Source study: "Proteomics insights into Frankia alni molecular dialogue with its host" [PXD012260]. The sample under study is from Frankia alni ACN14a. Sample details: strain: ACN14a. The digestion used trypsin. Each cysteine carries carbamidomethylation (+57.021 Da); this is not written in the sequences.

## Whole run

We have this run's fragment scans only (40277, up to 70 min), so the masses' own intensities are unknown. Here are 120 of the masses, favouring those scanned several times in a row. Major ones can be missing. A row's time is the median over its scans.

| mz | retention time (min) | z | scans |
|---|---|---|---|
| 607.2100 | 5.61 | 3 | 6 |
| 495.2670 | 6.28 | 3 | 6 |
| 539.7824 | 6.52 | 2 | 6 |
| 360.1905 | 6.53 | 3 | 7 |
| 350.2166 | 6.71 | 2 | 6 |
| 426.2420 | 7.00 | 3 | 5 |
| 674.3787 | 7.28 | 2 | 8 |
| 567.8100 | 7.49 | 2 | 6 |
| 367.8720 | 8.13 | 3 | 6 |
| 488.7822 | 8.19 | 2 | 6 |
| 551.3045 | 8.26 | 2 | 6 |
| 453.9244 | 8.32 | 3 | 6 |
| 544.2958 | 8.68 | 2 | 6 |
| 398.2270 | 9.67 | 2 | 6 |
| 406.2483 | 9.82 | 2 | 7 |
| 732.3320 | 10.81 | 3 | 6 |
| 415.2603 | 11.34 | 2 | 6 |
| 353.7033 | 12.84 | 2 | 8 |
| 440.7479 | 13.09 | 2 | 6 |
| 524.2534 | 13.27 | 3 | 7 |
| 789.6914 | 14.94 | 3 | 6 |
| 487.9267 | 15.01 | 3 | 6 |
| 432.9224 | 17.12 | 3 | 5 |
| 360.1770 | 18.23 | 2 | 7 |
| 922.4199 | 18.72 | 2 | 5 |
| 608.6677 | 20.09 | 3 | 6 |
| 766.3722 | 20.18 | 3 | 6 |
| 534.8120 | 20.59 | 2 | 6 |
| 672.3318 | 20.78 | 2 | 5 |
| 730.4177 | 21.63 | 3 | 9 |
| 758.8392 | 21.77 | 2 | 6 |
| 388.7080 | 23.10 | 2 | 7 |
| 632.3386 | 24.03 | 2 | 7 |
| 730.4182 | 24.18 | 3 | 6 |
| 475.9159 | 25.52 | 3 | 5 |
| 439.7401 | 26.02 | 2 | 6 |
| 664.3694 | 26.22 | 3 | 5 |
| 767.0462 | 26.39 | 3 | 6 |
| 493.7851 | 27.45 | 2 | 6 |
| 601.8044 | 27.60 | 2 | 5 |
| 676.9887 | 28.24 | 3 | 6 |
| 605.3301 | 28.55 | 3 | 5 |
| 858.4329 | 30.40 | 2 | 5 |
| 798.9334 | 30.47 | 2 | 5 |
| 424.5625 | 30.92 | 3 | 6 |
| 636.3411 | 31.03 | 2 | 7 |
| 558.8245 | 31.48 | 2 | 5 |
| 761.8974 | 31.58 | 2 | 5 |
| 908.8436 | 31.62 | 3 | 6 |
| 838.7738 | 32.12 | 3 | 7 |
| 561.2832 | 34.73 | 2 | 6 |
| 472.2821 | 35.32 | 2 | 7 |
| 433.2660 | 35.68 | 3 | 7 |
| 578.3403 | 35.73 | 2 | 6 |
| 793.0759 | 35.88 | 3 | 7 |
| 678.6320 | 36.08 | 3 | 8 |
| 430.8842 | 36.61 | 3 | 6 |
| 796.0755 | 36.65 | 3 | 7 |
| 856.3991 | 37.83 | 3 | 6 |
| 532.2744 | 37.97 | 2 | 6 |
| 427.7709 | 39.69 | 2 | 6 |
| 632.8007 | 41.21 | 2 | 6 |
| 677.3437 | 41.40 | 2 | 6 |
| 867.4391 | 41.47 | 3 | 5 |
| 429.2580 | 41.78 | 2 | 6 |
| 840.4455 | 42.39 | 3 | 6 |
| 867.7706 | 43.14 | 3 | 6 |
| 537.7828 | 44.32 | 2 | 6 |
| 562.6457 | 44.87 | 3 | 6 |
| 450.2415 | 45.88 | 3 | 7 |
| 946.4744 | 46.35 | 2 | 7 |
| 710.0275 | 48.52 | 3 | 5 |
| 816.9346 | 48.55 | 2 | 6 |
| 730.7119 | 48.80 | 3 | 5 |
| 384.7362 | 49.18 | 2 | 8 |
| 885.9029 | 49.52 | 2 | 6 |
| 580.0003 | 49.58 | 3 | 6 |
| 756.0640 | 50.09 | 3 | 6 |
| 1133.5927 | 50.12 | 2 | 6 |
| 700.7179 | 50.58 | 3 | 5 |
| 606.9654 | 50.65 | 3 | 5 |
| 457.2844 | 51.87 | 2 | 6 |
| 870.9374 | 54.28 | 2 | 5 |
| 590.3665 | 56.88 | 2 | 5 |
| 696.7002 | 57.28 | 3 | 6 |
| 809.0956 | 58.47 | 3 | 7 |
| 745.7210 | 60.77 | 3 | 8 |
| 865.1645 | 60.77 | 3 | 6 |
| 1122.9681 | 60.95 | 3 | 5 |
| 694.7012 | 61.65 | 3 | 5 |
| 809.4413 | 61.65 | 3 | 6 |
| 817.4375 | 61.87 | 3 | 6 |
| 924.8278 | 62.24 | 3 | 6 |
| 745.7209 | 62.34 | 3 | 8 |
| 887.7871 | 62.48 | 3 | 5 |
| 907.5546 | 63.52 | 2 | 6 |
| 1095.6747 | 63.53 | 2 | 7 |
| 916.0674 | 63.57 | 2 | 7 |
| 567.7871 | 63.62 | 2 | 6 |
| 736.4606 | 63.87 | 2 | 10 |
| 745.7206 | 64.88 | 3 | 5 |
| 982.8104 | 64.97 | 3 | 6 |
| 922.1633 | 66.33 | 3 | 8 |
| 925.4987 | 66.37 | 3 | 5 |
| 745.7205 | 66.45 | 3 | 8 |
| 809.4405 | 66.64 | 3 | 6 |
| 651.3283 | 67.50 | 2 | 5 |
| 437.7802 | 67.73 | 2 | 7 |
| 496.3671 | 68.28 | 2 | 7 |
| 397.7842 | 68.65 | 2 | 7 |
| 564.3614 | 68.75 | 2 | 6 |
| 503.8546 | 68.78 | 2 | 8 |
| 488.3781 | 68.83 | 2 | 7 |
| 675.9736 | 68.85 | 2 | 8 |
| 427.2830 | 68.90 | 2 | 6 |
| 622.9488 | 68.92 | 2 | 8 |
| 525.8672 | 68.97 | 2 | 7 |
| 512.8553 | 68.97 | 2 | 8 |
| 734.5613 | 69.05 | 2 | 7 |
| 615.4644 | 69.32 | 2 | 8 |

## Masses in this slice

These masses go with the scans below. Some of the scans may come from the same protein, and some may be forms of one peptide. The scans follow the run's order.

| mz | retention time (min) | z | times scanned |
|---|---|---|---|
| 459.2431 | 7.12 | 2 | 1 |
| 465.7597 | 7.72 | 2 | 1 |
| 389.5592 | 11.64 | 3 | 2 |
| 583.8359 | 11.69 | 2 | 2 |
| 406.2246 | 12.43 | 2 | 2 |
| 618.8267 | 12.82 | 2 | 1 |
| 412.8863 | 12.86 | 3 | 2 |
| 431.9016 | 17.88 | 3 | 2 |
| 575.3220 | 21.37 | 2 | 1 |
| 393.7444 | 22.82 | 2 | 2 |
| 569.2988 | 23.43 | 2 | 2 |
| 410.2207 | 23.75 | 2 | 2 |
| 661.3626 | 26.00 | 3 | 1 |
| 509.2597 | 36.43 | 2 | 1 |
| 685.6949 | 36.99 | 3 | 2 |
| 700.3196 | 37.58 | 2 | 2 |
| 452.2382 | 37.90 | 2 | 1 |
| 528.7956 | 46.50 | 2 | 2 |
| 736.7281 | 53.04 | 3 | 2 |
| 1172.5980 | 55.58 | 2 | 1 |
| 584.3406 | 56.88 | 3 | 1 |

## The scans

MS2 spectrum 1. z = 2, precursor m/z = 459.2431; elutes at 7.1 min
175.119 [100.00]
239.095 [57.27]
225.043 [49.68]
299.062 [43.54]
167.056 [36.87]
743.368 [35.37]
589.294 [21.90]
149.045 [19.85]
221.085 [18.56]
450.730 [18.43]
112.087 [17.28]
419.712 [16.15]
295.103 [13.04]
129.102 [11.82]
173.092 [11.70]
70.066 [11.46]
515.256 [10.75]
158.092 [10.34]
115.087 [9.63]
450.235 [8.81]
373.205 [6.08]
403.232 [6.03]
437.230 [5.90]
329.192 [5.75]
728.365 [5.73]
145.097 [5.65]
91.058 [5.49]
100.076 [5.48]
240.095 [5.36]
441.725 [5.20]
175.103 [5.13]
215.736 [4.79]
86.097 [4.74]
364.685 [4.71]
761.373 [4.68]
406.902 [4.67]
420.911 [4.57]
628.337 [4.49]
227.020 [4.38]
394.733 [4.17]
Plausible peptides:
* ATRGELDR (prob. 99%)
Source protein: Branched-chain-amino-acid aminotransferase (ilvE, Q0RDJ5)
Peak assignments: 175.12 y1, 403.23 y3, 589.29 y5, 373.21 y6 2+, 173.09 b2, 329.19 b3, 515.26 b5, 628.34 b6, 743.37 b7, 158.09 y1-NH3, 728.37 y6-NH3, 364.69 y6-NH3 2+, 145.10 a2, 450.24 parent-H2O 2+, 450.73 parent-NH3 2+, 86.10 L/I immonium, 112.09 R-NH3 immonium

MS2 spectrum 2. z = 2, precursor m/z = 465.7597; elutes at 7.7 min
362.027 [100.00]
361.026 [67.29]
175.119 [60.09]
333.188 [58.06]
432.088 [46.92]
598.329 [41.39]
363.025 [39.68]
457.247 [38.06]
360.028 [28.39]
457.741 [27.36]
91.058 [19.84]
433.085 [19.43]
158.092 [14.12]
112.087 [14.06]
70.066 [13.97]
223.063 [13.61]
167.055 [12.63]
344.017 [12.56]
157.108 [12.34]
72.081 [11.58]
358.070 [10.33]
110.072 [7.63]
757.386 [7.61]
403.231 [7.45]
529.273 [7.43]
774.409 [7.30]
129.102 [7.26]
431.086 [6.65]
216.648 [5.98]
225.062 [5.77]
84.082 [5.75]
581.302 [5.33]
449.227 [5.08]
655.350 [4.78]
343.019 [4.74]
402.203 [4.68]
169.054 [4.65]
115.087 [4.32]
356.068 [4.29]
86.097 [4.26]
Plausible peptides:
* RGAVVDGTR (prob. 98%)
Source protein: Adenosylcobinamide kinase (cobU, Q0RFG5)
Peak assignments: 175.12 y1, 333.19 y3, 774.41 y8, 598.33 b6, 655.35 b7, 157.11 y1-H2O, 158.09 y1-NH3, 529.27 y5-H2O, 757.39 y8-NH3, 581.30 b6-NH3, 457.25 parent-NH3 2+, 72.08 V immonium, 112.09 R-NH3 immonium

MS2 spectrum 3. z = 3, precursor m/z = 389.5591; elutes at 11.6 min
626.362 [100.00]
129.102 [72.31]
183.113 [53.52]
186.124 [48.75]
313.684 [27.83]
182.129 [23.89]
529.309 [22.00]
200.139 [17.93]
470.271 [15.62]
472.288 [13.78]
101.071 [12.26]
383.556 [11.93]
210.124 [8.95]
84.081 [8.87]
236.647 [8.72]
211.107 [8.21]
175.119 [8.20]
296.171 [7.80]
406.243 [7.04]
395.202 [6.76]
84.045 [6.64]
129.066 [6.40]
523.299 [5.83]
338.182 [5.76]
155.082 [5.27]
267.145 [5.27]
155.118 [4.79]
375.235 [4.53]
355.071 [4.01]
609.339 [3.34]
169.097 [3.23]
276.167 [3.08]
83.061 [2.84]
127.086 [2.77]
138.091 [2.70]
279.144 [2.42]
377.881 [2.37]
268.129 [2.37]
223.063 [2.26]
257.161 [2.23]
Plausible peptides:
* QVGAGKPGPVTR (prob. 99%)
Source protein: Branched-chain-amino-acid aminotransferase (ilvE, Q0RDJ5)
Peak assignments: 175.12 y1, 276.17 y2, 375.24 y3, 472.29 y4, 236.65 y4 2+, 529.31 y5, 626.36 y6, 313.68 y6 2+, 406.24 y8 2+, 470.27 y10 2+, 609.34 y6-NH3, 210.12 b2-H2O, 211.11 b2-NH3, 267.15 b3-H2O, 268.13 b3-NH3, 338.18 b4-H2O, 395.20 b5-H2O, 523.30 b6-H2O, 101.07 a1, 200.14 a2, 257.16 a3, 383.56 parent-H2O 3+, 127.09 internal PG-CO, 129.07 internal GA, 155.08 internal PG, 186.12 internal GK, 84.05 Q-NH3 immonium, 84.08 K-NH3 immonium

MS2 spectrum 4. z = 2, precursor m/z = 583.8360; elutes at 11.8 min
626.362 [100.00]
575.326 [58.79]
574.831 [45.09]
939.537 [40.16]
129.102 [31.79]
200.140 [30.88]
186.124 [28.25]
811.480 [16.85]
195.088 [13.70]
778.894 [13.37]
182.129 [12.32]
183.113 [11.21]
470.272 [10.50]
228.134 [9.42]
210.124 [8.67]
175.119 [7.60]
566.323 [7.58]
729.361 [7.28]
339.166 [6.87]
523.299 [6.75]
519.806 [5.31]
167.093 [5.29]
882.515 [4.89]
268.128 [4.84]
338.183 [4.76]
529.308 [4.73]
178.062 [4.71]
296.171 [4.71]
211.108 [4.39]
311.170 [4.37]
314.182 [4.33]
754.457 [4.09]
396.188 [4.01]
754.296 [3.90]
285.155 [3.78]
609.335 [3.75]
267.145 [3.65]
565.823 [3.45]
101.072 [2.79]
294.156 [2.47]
The same neutral mass as scan 3, in a different charge state and at about the same time. Shared peaks include scan 3's y1, y5, y6 and y10 2+.
Plausible peptides:
* QVGAGKPGPVTR (prob. 99%)
Source protein: Branched-chain-amino-acid aminotransferase (ilvE, Q0RDJ5)
Peak assignments: 175.12 y1, 529.31 y5, 626.36 y6, 754.46 y7, 811.48 y8, 882.52 y9, 939.54 y10, 470.27 y10 2+, 519.81 y11 2+, 228.13 b2, 285.16 b3, 609.34 y6-NH3, 210.12 b2-H2O, 211.11 b2-NH3, 267.15 b3-H2O, 268.13 b3-NH3, 338.18 b4-H2O, 339.17 b4-NH3, 396.19 b5-NH3, 523.30 b6-H2O, 311.17 b7-NH3 2+, 101.07 a1, 200.14 a2, 574.83 parent-H2O 2+, 575.33 parent-NH3 2+, 186.12 internal GK, 314.18 internal GAGK

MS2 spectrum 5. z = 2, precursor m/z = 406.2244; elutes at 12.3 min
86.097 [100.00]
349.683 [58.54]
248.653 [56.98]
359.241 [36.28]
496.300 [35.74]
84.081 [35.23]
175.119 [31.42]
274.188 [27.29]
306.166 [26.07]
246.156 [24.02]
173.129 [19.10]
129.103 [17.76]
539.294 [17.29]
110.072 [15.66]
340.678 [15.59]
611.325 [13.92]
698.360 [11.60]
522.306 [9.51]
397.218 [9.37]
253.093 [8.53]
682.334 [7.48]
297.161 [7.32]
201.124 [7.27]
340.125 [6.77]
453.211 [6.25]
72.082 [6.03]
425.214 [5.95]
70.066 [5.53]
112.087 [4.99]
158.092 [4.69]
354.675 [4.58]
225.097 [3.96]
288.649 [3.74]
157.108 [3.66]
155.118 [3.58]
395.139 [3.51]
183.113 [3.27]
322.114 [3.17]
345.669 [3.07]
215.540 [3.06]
Plausible peptides:
* LSDHIAR (prob. 99%)
Source protein: Branched-chain-amino-acid aminotransferase (ilvE, Q0RDJ5)
Peak assignments: 175.12 y1, 246.16 y2, 359.24 y3, 496.30 y4, 248.65 y4 2+, 611.33 y5, 306.17 y5 2+, 698.36 y6, 349.68 y6 2+, 201.12 b2, 453.21 b4, 157.11 y1-H2O, 158.09 y1-NH3, 297.16 y5-H2O 2+, 340.68 y6-H2O 2+, 183.11 b2-H2O, 173.13 a2, 425.21 a4, 397.22 parent-H2O 2+, 225.10 internal DH-CO, 253.09 internal DH, 322.11 internal SDH-H2O, 340.13 internal SDH, 86.10 L/I immonium, 110.07 H immonium, 112.09 R-NH3 immonium

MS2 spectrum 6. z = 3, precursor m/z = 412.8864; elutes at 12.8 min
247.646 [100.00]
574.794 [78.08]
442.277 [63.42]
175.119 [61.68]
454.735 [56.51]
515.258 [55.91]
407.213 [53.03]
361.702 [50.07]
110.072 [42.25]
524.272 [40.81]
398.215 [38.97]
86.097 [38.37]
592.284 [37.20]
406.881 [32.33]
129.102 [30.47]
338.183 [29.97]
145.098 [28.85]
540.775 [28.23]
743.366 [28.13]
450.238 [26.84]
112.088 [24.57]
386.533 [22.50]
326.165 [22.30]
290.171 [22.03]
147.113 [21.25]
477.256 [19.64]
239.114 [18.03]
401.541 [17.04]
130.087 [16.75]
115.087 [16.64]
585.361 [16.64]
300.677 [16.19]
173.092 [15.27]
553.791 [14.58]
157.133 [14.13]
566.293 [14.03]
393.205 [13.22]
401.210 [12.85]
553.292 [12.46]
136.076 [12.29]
Relative to scan 1, this peptide measures about 319.17 Da heavier. The peaks in common include that scan's b2, b5, b7 and y1.
Plausible peptides:
* ATRGELDRYR (prob. 99%)
Source protein: Branched-chain-amino-acid aminotransferase (ilvE, Q0RDJ5)
Peak assignments: 175.12 y1, 338.18 y2, 247.65 y3 2+, 361.70 y5 2+, 454.74 y7 2+, 173.09 b2, 515.26 b5, 743.37 b7, 450.24 b8 2+, 477.26 y3-NH3, 592.28 y4-NH3, 524.27 y8-NH3 2+, 574.79 y9-NH3 2+, 145.10 a2, 406.88 parent-H2O 3+, 407.21 parent-NH3 3+, 86.10 L/I immonium, 112.09 R-NH3 immonium, 136.08 Y immonium

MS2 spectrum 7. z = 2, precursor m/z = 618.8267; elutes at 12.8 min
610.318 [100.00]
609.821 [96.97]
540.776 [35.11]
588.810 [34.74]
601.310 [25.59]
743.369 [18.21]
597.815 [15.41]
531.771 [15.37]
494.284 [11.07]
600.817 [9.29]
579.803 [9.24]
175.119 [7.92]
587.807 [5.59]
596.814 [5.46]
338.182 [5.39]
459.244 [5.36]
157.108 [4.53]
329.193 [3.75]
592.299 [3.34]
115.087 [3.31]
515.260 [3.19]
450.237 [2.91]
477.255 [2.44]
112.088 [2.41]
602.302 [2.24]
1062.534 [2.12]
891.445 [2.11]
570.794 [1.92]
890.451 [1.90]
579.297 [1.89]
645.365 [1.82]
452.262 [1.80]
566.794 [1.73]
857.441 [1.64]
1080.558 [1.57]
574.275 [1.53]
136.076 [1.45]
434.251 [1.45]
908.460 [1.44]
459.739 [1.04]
Same neutral mass as scan 6, at another charge and at about the same time. Recurring here: that scan's b5, b7, b8 2+, y1 and y2.
Plausible peptides:
* ATRGELDRYR (prob. 99%)
Source protein: Branched-chain-amino-acid aminotransferase (ilvE, Q0RDJ5)
Peak assignments: 175.12 y1, 338.18 y2, 494.28 y3, 908.46 y7, 329.19 b3, 515.26 b5, 743.37 b7, 450.24 b8 2+, 1062.53 b9, 531.77 b9 2+, 157.11 y1-H2O, 477.26 y3-NH3, 890.45 y7-H2O, 609.82 parent-H2O 2+, 610.32 parent-NH3 2+, 112.09 R-NH3 immonium, 136.08 Y immonium

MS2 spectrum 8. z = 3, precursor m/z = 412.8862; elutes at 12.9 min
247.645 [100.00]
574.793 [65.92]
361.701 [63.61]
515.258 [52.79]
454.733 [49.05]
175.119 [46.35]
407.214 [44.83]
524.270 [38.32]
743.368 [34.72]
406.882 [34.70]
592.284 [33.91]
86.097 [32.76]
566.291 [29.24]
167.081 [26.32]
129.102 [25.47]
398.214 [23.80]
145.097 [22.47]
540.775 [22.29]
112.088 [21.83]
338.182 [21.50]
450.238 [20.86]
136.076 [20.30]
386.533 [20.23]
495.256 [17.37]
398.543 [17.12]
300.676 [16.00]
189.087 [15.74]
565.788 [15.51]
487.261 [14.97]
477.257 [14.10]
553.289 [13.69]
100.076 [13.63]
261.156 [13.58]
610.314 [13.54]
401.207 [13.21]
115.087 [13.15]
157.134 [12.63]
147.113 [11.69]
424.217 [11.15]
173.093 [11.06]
Same precursor as scan 6 and at about the same time. Shared peaks include scan 6's b5, b7, b8 2+, y1, y2, y3 2+, y5 2+ and y7 2+.
Plausible peptides:
* ATRGELDRYR (prob. 99%)
Source protein: Branched-chain-amino-acid aminotransferase (ilvE, Q0RDJ5)
Peak assignments: 175.12 y1, 338.18 y2, 247.65 y3 2+, 361.70 y5 2+, 454.73 y7 2+, 173.09 b2, 515.26 b5, 743.37 b7, 450.24 b8 2+, 477.26 y3-NH3, 592.28 y4-NH3, 524.27 y8-NH3 2+, 574.79 y9-NH3 2+, 145.10 a2, 487.26 a5, 406.88 parent-H2O 3+, 407.21 parent-NH3 3+, 86.10 L/I immonium, 112.09 R-NH3 immonium, 136.08 Y immonium

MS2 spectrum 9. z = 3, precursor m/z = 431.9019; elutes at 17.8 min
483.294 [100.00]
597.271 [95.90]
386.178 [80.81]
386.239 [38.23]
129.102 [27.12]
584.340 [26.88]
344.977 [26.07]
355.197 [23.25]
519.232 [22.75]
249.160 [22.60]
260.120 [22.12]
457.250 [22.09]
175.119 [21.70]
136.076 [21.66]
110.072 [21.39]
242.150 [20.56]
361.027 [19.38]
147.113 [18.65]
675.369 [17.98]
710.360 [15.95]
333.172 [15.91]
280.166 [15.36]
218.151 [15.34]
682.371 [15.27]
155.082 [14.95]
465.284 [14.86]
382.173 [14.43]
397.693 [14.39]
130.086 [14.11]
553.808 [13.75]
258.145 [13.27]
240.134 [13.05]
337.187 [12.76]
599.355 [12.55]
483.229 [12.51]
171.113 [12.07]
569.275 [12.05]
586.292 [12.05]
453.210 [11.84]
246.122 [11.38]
Plausible peptides:
* RNDPNITPPAAK (prob. 99%)
Source protein: Branched-chain-amino-acid aminotransferase (ilvE, Q0RDJ5)
Peak assignments: 147.11 y1, 218.15 y2, 386.24 y4, 483.29 y5, 242.15 y5 2+, 584.34 y6, 386.18 b3, 483.23 b4, 597.27 b5, 710.36 b6, 129.10 y1-H2O, 130.09 y1-NH3, 397.69 b7-NH3 2+, 569.28 a5, 240.13 internal PAA, 337.19 internal PPAA

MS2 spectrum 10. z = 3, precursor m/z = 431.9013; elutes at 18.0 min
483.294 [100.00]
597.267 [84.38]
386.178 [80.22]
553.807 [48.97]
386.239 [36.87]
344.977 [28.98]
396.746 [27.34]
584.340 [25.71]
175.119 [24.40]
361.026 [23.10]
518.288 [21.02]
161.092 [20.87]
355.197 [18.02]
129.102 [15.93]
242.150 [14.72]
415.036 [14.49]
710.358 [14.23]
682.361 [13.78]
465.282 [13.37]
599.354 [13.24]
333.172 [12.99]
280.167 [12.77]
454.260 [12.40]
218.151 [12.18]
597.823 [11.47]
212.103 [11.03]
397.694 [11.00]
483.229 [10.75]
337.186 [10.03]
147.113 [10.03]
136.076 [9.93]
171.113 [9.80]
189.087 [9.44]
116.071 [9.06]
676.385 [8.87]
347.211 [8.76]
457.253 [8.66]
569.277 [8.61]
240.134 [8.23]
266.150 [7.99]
Same precursor as scan 9 and at about the same time. Recurring here: that scan's b4, b6, y1, y2, y4, y5, y5 2+ and y6.
Plausible peptides:
* RNDPNITPPAAK (prob. 99%)
Source protein: Branched-chain-amino-acid aminotransferase (ilvE, Q0RDJ5)
Peak assignments: 147.11 y1, 218.15 y2, 386.24 y4, 483.29 y5, 242.15 y5 2+, 584.34 y6, 386.18 b3, 483.23 b4, 710.36 b6, 129.10 y1-H2O, 397.69 b7-NH3 2+, 682.36 a6, 212.10 internal PN, 240.13 internal PAA, 266.15 internal PPA, 337.19 internal PPAA

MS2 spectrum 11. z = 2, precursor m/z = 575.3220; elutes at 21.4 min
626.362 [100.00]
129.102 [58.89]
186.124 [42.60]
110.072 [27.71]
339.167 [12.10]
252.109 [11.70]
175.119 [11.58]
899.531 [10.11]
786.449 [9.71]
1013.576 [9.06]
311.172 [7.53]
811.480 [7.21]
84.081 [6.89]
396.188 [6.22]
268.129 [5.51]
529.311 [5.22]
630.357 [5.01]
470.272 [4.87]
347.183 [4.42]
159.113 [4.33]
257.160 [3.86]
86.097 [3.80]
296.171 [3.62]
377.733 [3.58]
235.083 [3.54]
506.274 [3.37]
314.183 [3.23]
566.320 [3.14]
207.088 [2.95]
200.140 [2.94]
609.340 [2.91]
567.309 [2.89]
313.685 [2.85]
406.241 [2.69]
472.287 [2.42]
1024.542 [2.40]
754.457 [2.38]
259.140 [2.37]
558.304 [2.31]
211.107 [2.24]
Relative to scan 3, this peptide measures about 17.03 Da lighter. Recurring here: scan 3's y1, y4, y5, y6, y6 2+, y8 2+ and y10 2+.
Plausible peptides:
* [-17.0265]-QVGAGKPGPVTR (prob. 99%)
Source protein: Branched-chain-amino-acid aminotransferase (ilvE, Q0RDJ5)
Peak assignments: 175.12 y1, 472.29 y4, 529.31 y5, 626.36 y6, 313.69 y6 2+, 754.46 y7, 377.73 y7 2+, 811.48 y8, 406.24 y8 2+, 470.27 y10 2+, 211.11 b2, 268.13 b3, 339.17 b4, 396.19 b5, 311.17 b7 2+, 259.14 y2-NH3, 609.34 y6-NH3, 506.27 b6-H2O, 566.32 parent-H2O 2+, 186.12 internal GK, 257.16 internal AGK, 314.18 internal GAGK, 84.08 K-NH3 immonium

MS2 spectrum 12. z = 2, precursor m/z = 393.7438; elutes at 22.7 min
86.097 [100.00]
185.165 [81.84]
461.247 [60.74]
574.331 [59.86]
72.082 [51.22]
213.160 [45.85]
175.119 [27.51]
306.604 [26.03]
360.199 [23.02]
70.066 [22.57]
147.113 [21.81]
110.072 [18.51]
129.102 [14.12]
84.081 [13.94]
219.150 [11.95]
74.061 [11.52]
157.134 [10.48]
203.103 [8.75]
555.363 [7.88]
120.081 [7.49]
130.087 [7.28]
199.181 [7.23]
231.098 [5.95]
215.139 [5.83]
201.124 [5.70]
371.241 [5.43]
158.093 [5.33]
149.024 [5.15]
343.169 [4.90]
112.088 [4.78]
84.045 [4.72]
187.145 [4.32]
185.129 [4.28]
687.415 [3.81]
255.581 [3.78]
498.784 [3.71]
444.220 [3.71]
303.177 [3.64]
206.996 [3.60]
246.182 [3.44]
Plausible peptides:
* VLITGGAR (prob. 95%)
Source protein: Adenosylcobinamide kinase (cobU, Q0RFG5)
Peak assignments: 175.12 y1, 303.18 y3, 360.20 y4, 461.25 y5, 574.33 y6, 687.42 y7, 213.16 b2, 158.09 y1-NH3, 343.17 y4-NH3, 444.22 y5-NH3, 185.17 a2, 187.15 internal IT-CO, 215.14 internal IT, 72.08 V immonium, 74.06 T immonium, 86.10 L/I immonium, 112.09 R-NH3 immonium

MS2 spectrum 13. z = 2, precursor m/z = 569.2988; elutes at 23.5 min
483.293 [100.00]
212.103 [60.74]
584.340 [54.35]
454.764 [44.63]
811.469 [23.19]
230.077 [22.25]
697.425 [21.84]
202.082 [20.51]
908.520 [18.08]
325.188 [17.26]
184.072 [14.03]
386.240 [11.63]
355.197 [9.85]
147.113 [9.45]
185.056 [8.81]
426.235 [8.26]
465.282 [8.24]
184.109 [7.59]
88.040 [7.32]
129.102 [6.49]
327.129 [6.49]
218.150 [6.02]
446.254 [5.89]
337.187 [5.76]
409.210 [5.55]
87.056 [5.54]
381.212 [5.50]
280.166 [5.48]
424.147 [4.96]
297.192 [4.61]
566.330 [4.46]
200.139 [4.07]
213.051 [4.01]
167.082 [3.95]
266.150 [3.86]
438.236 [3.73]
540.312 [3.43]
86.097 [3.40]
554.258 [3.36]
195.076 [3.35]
Against scan 10, this peptide measures about 156.10 Da lighter. Recurring here: scan 10's y1, y2, y4, y5 and y6. Moved by the same mass: scan 10's b3 to 230.08 (b2 here), b4 to 327.13 (b3 here), b6 to 554.26 (b5 here).
Plausible peptides:
* NDPNITPPAAK (prob. 99%)
Source protein: Branched-chain-amino-acid aminotransferase (ilvE, Q0RDJ5)
Peak assignments: 147.11 y1, 218.15 y2, 386.24 y4, 483.29 y5, 584.34 y6, 697.43 y7, 811.47 y8, 908.52 y9, 454.76 y9 2+, 230.08 b2, 327.13 b3, 554.26 b5, 129.10 y1-H2O, 200.14 y2-H2O, 566.33 y6-H2O, 446.25 y9-NH3 2+, 213.05 b2-NH3, 424.15 b4-NH3, 87.06 a1, 202.08 a2, 184.11 internal PN-CO, 212.10 internal PN, 266.15 internal PPA, 325.19 internal PNI, 337.19 internal PPAA, 426.24 internal PNIT, 86.10 L/I immonium, 88.04 D immonium

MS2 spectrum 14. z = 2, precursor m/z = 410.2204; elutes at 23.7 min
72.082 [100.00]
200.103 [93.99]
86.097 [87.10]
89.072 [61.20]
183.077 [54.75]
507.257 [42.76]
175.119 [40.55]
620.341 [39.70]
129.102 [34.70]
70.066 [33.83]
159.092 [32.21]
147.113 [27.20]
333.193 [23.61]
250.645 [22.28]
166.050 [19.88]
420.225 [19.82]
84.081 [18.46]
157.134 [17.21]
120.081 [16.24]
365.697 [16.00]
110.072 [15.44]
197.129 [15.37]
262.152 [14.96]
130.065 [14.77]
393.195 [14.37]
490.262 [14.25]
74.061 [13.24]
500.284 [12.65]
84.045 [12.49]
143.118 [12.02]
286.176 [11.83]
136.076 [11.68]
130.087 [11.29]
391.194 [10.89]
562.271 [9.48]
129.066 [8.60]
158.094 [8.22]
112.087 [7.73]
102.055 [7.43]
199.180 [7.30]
Plausible peptides:
* AQISSWK (prob. 99%)
Source protein: Branched-chain-amino-acid aminotransferase (ilvE, Q0RDJ5)
Peak assignments: 147.11 y1, 333.19 y2, 420.23 y3, 507.26 y4, 620.34 y5, 200.10 b2, 129.10 y1-H2O, 130.09 y1-NH3, 365.70 y6-H2O 2+, 183.08 b2-NH3, 84.05 Q-NH3 immonium, 84.08 K-NH3 immonium, 86.10 L/I immonium, 159.09 W immonium

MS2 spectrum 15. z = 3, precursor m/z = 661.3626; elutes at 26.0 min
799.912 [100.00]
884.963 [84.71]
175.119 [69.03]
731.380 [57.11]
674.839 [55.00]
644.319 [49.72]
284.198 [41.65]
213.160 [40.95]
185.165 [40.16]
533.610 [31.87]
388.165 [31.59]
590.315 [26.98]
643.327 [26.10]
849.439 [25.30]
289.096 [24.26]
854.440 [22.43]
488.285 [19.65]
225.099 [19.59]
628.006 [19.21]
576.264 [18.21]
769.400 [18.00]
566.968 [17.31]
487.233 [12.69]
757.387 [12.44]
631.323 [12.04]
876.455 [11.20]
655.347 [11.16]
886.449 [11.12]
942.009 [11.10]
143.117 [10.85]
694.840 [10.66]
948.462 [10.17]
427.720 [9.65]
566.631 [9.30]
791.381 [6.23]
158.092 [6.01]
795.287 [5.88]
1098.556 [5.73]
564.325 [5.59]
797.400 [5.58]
Plausible peptides:
* VLAVHLSHRNPPGDELAR picked at isotope +1 (prob. 99%)
Source protein: Adenosylcobinamide kinase (cobU, Q0RFG5)
Peak assignments: 175.12 y1, 488.29 y4, 757.39 y7, 854.44 y8, 427.72 y8 2+, 631.32 y11 2+, 674.84 y12 2+, 731.38 y13 2+, 799.91 y14 2+, 849.44 y15 2+, 566.63 y15 3+, 884.96 y16 2+, 590.32 y16 3+, 628.01 y17 3+, 213.16 b2, 284.20 b3, 564.33 b10 2+, 158.09 y1-NH3, 876.46 y16-NH3 2+, 185.17 a2, 655.35 parent-NH3 3+, 225.10 internal SH, 566.97 y15 3+ M+1

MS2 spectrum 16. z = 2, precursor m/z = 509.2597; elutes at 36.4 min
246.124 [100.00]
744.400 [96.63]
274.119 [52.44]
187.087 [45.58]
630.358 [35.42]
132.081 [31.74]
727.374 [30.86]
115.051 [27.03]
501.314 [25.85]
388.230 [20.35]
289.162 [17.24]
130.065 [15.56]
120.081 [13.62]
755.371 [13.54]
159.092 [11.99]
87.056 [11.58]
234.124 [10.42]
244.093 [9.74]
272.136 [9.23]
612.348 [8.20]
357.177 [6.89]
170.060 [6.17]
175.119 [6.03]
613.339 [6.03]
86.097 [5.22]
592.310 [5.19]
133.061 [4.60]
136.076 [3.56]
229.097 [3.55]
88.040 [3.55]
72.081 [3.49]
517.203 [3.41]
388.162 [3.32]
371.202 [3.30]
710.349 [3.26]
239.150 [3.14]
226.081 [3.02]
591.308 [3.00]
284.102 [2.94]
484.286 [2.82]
Plausible peptides:
* SWNELVRN (prob. 99%)
Source protein: Branched-chain-amino-acid aminotransferase (ilvE, Q0RDJ5)
Peak assignments: 133.06 y1, 289.16 y2, 388.23 y3, 501.31 y4, 630.36 y5, 744.40 y6, 274.12 b2, 388.16 b3, 517.20 b4, 115.05 y1-H2O, 272.14 y2-NH3, 371.20 y3-NH3, 484.29 y4-NH3, 612.35 y5-H2O, 727.37 y6-NH3, 246.12 a2, 226.08 internal NE-H2O, 244.09 internal NE, 357.18 internal NEL, 72.08 V immonium, 86.10 L/I immonium, 87.06 N immonium, 159.09 W immonium

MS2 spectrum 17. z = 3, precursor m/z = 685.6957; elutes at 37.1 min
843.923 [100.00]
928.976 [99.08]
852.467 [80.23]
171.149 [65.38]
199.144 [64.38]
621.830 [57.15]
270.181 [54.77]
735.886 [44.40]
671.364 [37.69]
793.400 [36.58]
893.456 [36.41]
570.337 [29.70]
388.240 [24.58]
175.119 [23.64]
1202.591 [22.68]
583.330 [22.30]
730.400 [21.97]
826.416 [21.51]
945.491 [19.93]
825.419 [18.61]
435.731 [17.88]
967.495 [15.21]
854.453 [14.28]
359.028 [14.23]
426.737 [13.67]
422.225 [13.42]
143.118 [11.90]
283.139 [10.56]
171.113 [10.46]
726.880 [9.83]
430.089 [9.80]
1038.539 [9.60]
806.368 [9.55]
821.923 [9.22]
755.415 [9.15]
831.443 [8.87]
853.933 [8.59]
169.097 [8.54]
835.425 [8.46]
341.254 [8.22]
Plausible peptides:
* VVAVTDEVGSGVVPATADGRR (prob. 90%)
Source protein: Adenosylcobinamide kinase (cobU, Q0RFG5)
Peak assignments: 175.12 y1, 388.24 y3, 422.23 y8 2+, 621.83 y13 2+, 671.36 y14 2+, 735.89 y15 2+, 793.40 y16 2+, 843.92 y17 2+, 893.46 y18 2+, 928.98 y19 2+, 199.14 b2, 270.18 b3, 826.42 y8-NH3, 726.88 y15-H2O 2+, 171.15 a2, 143.12 internal VA-CO, 169.10 internal PA, 171.11 internal VA

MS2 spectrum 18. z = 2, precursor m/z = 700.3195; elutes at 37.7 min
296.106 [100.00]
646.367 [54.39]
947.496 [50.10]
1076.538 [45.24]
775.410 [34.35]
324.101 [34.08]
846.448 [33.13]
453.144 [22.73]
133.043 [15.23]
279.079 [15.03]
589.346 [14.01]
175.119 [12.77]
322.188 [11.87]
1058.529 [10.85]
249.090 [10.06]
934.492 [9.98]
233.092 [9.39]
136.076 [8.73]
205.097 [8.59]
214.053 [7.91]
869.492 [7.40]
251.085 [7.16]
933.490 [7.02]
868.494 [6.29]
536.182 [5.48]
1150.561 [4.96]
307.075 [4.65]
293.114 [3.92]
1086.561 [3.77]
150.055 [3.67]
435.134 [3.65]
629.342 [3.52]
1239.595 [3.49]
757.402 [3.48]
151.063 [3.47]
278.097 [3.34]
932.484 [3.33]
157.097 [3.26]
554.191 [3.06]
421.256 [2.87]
Plausible peptides:
* CYETAEGPAVFR (prob. 99%)
Source protein: Branched-chain-amino-acid aminotransferase (ilvE, Q0RDJ5)
Peak assignments: 175.12 y1, 322.19 y2, 421.26 y3, 589.35 y5, 646.37 y6, 775.41 y7, 846.45 y8, 947.50 y9, 1076.54 y10, 1239.60 y11, 324.10 b2, 453.14 b3, 554.19 b4, 629.34 y6-NH3, 757.40 y7-H2O, 1058.53 y10-H2O, 435.13 b3-H2O, 536.18 b4-H2O, 133.04 a1, 296.11 a2, 293.11 internal YE, 136.08 Y immonium

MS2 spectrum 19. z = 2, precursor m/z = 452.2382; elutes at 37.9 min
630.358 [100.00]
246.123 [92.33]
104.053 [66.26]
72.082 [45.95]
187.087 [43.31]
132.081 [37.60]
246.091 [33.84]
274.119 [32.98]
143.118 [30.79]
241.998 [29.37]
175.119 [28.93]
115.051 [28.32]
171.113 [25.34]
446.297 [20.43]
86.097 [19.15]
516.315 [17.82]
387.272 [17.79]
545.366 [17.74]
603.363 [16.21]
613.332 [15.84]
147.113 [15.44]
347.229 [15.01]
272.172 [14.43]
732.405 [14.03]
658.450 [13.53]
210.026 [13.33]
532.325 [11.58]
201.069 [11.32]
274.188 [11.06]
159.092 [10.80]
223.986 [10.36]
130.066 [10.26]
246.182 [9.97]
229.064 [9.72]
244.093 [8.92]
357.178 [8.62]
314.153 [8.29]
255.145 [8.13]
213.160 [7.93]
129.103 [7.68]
Compared with scan 16, this peptide measures about 114.04 Da lighter. Shared peaks include that scan's b2. Moved by the same mass: that scan's y2 to 175.12 (y1 here), y3 to 274.19 (y2 here), y4 to 387.27 (y3 here), y5 to 516.32 (y4 here), y6 to 630.36 (y5 here).
Plausible peptides:
* SWNELVR (prob. 99%)
Source protein: Branched-chain-amino-acid aminotransferase (ilvE, Q0RDJ5)
Peak assignments: 175.12 y1, 274.19 y2, 387.27 y3, 516.32 y4, 630.36 y5, 274.12 b2, 613.33 y5-NH3, 246.12 a2, 213.16 internal LV, 244.09 internal NE, 357.18 internal NEL, 72.08 V immonium, 86.10 L/I immonium, 159.09 W immonium
Apparently also in the isolation window: MNIVVTVK, charge 2, m/z 452.27; its peaks: 147.11 y1, 246.09 b2, 246.18 y2, 347.23 y3, 446.30 y4, 545.37 y5, 658.45 y6

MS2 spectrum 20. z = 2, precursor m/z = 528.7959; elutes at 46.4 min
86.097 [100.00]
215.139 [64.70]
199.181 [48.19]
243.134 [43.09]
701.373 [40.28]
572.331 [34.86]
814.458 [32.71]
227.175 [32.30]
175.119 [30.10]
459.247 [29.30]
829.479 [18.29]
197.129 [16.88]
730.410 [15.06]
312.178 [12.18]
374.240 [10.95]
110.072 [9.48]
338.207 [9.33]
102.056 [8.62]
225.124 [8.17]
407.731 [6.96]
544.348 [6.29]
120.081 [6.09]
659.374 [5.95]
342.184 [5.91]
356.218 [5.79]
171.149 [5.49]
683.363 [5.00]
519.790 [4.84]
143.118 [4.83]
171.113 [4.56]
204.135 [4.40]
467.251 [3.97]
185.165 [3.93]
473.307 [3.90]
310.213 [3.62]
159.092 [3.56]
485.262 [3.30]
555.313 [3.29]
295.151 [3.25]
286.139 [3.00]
Plausible peptides:
* ELLEIFHR (prob. 99%)
Source protein: Branched-chain-amino-acid aminotransferase (ilvE, Q0RDJ5)
Peak assignments: 175.12 y1, 312.18 y2, 459.25 y3, 572.33 y4, 701.37 y5, 814.46 y6, 407.73 y6 2+, 243.13 b2, 356.22 b3, 485.26 b4, 295.15 y2-NH3, 683.36 y5-H2O, 342.18 y5-H2O 2+, 225.12 b2-H2O, 338.21 b3-H2O, 467.25 b4-H2O, 102.06 a1, 215.14 a2, 519.79 parent-H2O 2+, 86.10 L/I immonium, 110.07 H immonium, 120.08 F immonium
Apparently also in the isolation window: ILVADAVGLGK, charge 2, m/z 528.33; its peaks: 204.14 y2, 227.18 b2, 374.24 y4, 473.31 y5, 544.35 y6, 659.37 y7, 730.41 y8, 829.48 y9

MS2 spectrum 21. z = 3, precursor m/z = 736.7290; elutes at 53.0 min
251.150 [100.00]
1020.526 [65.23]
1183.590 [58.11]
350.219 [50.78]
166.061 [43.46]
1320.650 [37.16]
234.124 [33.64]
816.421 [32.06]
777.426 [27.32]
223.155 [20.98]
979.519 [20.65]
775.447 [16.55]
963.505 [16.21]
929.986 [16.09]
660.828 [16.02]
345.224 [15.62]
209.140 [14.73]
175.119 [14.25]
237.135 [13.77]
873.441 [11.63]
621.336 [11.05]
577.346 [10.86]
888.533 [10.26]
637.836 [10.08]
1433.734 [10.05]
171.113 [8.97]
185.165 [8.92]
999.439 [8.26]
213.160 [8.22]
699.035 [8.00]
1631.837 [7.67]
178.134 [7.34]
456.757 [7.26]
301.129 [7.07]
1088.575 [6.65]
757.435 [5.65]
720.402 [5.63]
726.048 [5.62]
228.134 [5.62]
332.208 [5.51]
Plausible peptides:
* IHVLNPTLHYGWGVFEGIR (prob. 99%)
Source protein: Branched-chain-amino-acid aminotransferase (ilvE, Q0RDJ5)
Peak assignments: 175.12 y1, 345.22 y3, 621.34 y5, 720.40 y6, 777.43 y7, 963.51 y8, 1020.53 y9, 1183.59 y10, 1320.65 y11, 660.83 y11 2+, 1433.73 y12, 1631.84 y14, 816.42 y14 2+, 873.44 y15 2+, 929.99 y16 2+, 979.52 y17 2+, 699.04 y18 3+, 251.15 b2, 350.22 b3, 577.35 b5, 775.45 b7, 888.53 b8, 332.21 b3-H2O, 757.44 b7-H2O, 223.16 a2, 171.11 internal GI, 185.17 internal VL-CO, 209.14 internal HV-CO, 213.16 internal VL, 228.13 internal LN, 237.14 internal HV, 301.13 internal HY

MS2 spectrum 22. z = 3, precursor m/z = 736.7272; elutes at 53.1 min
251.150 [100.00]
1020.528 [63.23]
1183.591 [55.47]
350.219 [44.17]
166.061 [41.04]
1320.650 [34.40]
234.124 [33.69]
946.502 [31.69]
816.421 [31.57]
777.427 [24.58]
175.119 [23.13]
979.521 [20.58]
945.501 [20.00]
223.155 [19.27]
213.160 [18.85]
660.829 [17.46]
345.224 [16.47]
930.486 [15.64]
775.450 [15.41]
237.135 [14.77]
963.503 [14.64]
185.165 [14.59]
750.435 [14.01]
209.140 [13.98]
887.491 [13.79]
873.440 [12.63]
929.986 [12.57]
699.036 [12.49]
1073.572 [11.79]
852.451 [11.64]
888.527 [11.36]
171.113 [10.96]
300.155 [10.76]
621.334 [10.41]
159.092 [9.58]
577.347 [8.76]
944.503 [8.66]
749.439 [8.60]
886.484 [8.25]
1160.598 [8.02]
The same precursor as scan 21 and at about the same time. The peaks in common include scan 21's y10, y11, y11 2+, y14 2+, y15 2+, y16 2+, y17 2+ and y18 3+.
Plausible peptides:
* IHVLNPTLHYGWGVFEGIR (prob. 99%)
Source protein: Branched-chain-amino-acid aminotransferase (ilvE, Q0RDJ5)
Peak assignments: 175.12 y1, 345.22 y3, 621.33 y5, 777.43 y7, 963.50 y8, 1020.53 y9, 1183.59 y10, 1320.65 y11, 660.83 y11 2+, 816.42 y14 2+, 873.44 y15 2+, 929.99 y16 2+, 979.52 y17 2+, 699.04 y18 3+, 251.15 b2, 350.22 b3, 577.35 b5, 775.45 b7, 888.53 b8, 945.50 y8-H2O, 223.16 a2, 171.11 internal GI, 185.17 internal VL-CO, 209.14 internal HV-CO, 213.16 internal VL, 237.14 internal HV, 300.16 internal EGI, 159.09 W immonium, 930.49 y16 2+ M+1

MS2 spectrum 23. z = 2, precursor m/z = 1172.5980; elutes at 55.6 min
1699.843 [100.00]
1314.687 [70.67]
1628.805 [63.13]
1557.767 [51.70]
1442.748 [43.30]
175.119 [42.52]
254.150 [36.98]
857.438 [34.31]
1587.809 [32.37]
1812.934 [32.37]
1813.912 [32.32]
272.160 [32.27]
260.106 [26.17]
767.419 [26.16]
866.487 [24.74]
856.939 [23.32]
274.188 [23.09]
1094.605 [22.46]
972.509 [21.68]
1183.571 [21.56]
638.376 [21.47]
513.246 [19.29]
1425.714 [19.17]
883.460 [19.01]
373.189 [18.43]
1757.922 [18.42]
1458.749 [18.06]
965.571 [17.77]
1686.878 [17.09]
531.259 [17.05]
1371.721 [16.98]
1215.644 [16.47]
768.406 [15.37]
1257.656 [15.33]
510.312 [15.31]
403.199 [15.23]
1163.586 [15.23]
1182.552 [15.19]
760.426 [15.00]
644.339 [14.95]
Plausible peptides:
* ASIMQIAADQGYEVVEQHVVR picked at isotope +1 (prob. 99%)
Source protein: Branched-chain-amino-acid aminotransferase (ilvE, Q0RDJ5)
Peak assignments: 175.12 y1, 274.19 y2, 510.31 y4, 638.38 y5, 767.42 y6, 866.49 y7, 965.57 y8, 1094.61 y9, 1257.66 y10, 1314.69 y11, 1442.75 y12, 1557.77 y13, 1628.81 y14, 1699.84 y15, 1812.93 y16, 272.16 b3, 403.20 b4, 531.26 b5, 644.34 b6, 1425.71 y12-NH3, 254.15 b3-H2O, 513.25 b5-H2O, 768.41 b8-H2O, 1163.59 parent-NH3 2+, 260.11 internal MQ, 373.19 internal IMQ

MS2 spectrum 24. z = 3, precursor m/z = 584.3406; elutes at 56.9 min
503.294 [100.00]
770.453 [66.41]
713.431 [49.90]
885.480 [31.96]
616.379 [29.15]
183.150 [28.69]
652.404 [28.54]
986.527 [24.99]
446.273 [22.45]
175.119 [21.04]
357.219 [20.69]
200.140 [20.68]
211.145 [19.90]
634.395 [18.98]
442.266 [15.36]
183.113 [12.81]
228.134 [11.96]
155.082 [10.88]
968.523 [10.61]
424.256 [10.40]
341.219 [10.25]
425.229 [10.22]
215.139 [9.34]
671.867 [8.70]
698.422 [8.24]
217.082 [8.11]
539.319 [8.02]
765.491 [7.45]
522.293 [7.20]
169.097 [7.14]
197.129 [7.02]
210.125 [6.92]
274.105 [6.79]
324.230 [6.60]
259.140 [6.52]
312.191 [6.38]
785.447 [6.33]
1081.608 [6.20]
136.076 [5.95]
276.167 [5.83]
Plausible peptides:
* QVITPLLTDGPLGGITR (prob. 99%)
Source protein: Branched-chain-amino-acid aminotransferase (ilvE, Q0RDJ5)
Peak assignments: 175.12 y1, 276.17 y2, 446.27 y4, 503.29 y5, 616.38 y6, 713.43 y7, 357.22 y7 2+, 770.45 y8, 885.48 y9, 986.53 y10, 228.13 b2, 341.22 b3, 442.27 b4, 539.32 b5, 652.40 b6, 765.49 b7, 259.14 y2-NH3, 968.52 y10-H2O, 1081.61 y11-H2O, 210.13 b2-H2O, 424.26 b4-H2O, 522.29 b5-NH3, 634.40 b6-H2O, 200.14 a2, 155.08 internal GP, 183.15 internal PL-CO, 197.13 internal IT-H2O, 211.15 internal PL, 215.14 internal IT, 217.08 internal TD, 274.11 internal TDG, 312.19 internal ITP, 324.23 internal PLL

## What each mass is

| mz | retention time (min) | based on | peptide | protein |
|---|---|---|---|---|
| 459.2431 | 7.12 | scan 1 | ATRGELDR | ilvE |
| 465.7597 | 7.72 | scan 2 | RGAVVDGTR | cobU |
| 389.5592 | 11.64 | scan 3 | QVGAGKPGPVTR | ilvE |
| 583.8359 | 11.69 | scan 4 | QVGAGKPGPVTR | ilvE |
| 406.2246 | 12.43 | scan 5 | LSDHIAR | ilvE |
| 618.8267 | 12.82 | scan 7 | ATRGELDRYR | ilvE |
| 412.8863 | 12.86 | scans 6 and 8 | ATRGELDRYR | ilvE |
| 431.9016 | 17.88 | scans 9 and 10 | RNDPNITPPAAK | ilvE |
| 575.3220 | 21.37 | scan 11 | [-17.0265]-QVGAGKPGPVTR | ilvE |
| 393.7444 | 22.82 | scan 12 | VLITGGAR | cobU |
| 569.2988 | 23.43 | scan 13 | NDPNITPPAAK | ilvE |
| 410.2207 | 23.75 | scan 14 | AQISSWK | ilvE |
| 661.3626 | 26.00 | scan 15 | VLAVHLSHRNPPGDELAR picked at isotope +1 | cobU |
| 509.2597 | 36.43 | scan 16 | SWNELVRN | ilvE |
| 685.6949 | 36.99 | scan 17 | VVAVTDEVGSGVVPATADGRR | cobU |
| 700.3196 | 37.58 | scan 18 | CYETAEGPAVFR | ilvE |
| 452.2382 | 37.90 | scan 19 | SWNELVR | ilvE |
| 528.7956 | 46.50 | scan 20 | ELLEIFHR | ilvE |
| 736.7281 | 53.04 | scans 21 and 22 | IHVLNPTLHYGWGVFEGIR | ilvE |
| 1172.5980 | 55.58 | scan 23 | ASIMQIAADQGYEVVEQHVVR picked at isotope +1 | ilvE |
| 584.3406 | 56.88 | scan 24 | QVITPLLTDGPLGGITR | ilvE |

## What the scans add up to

- Scans 1, 3, 4, 5, 6, 7, 8, 9, 10, 11, 13, 14, 16, 18, 19, 20, 21, 22, 23 and 24: 14 peptides of Branched-chain-amino-acid aminotransferase (ilvE, Q0RDJ5). These scans cover residues 13-50, 131-149, 196-233 and 261-298 of its 298 residues.
- Scans 2, 12, 15 and 17: 4 peptides of Adenosylcobinamide kinase (cobU, Q0RFG5). These scans cover residues 253-279, 318-325 and 429-449 of its 483 residues.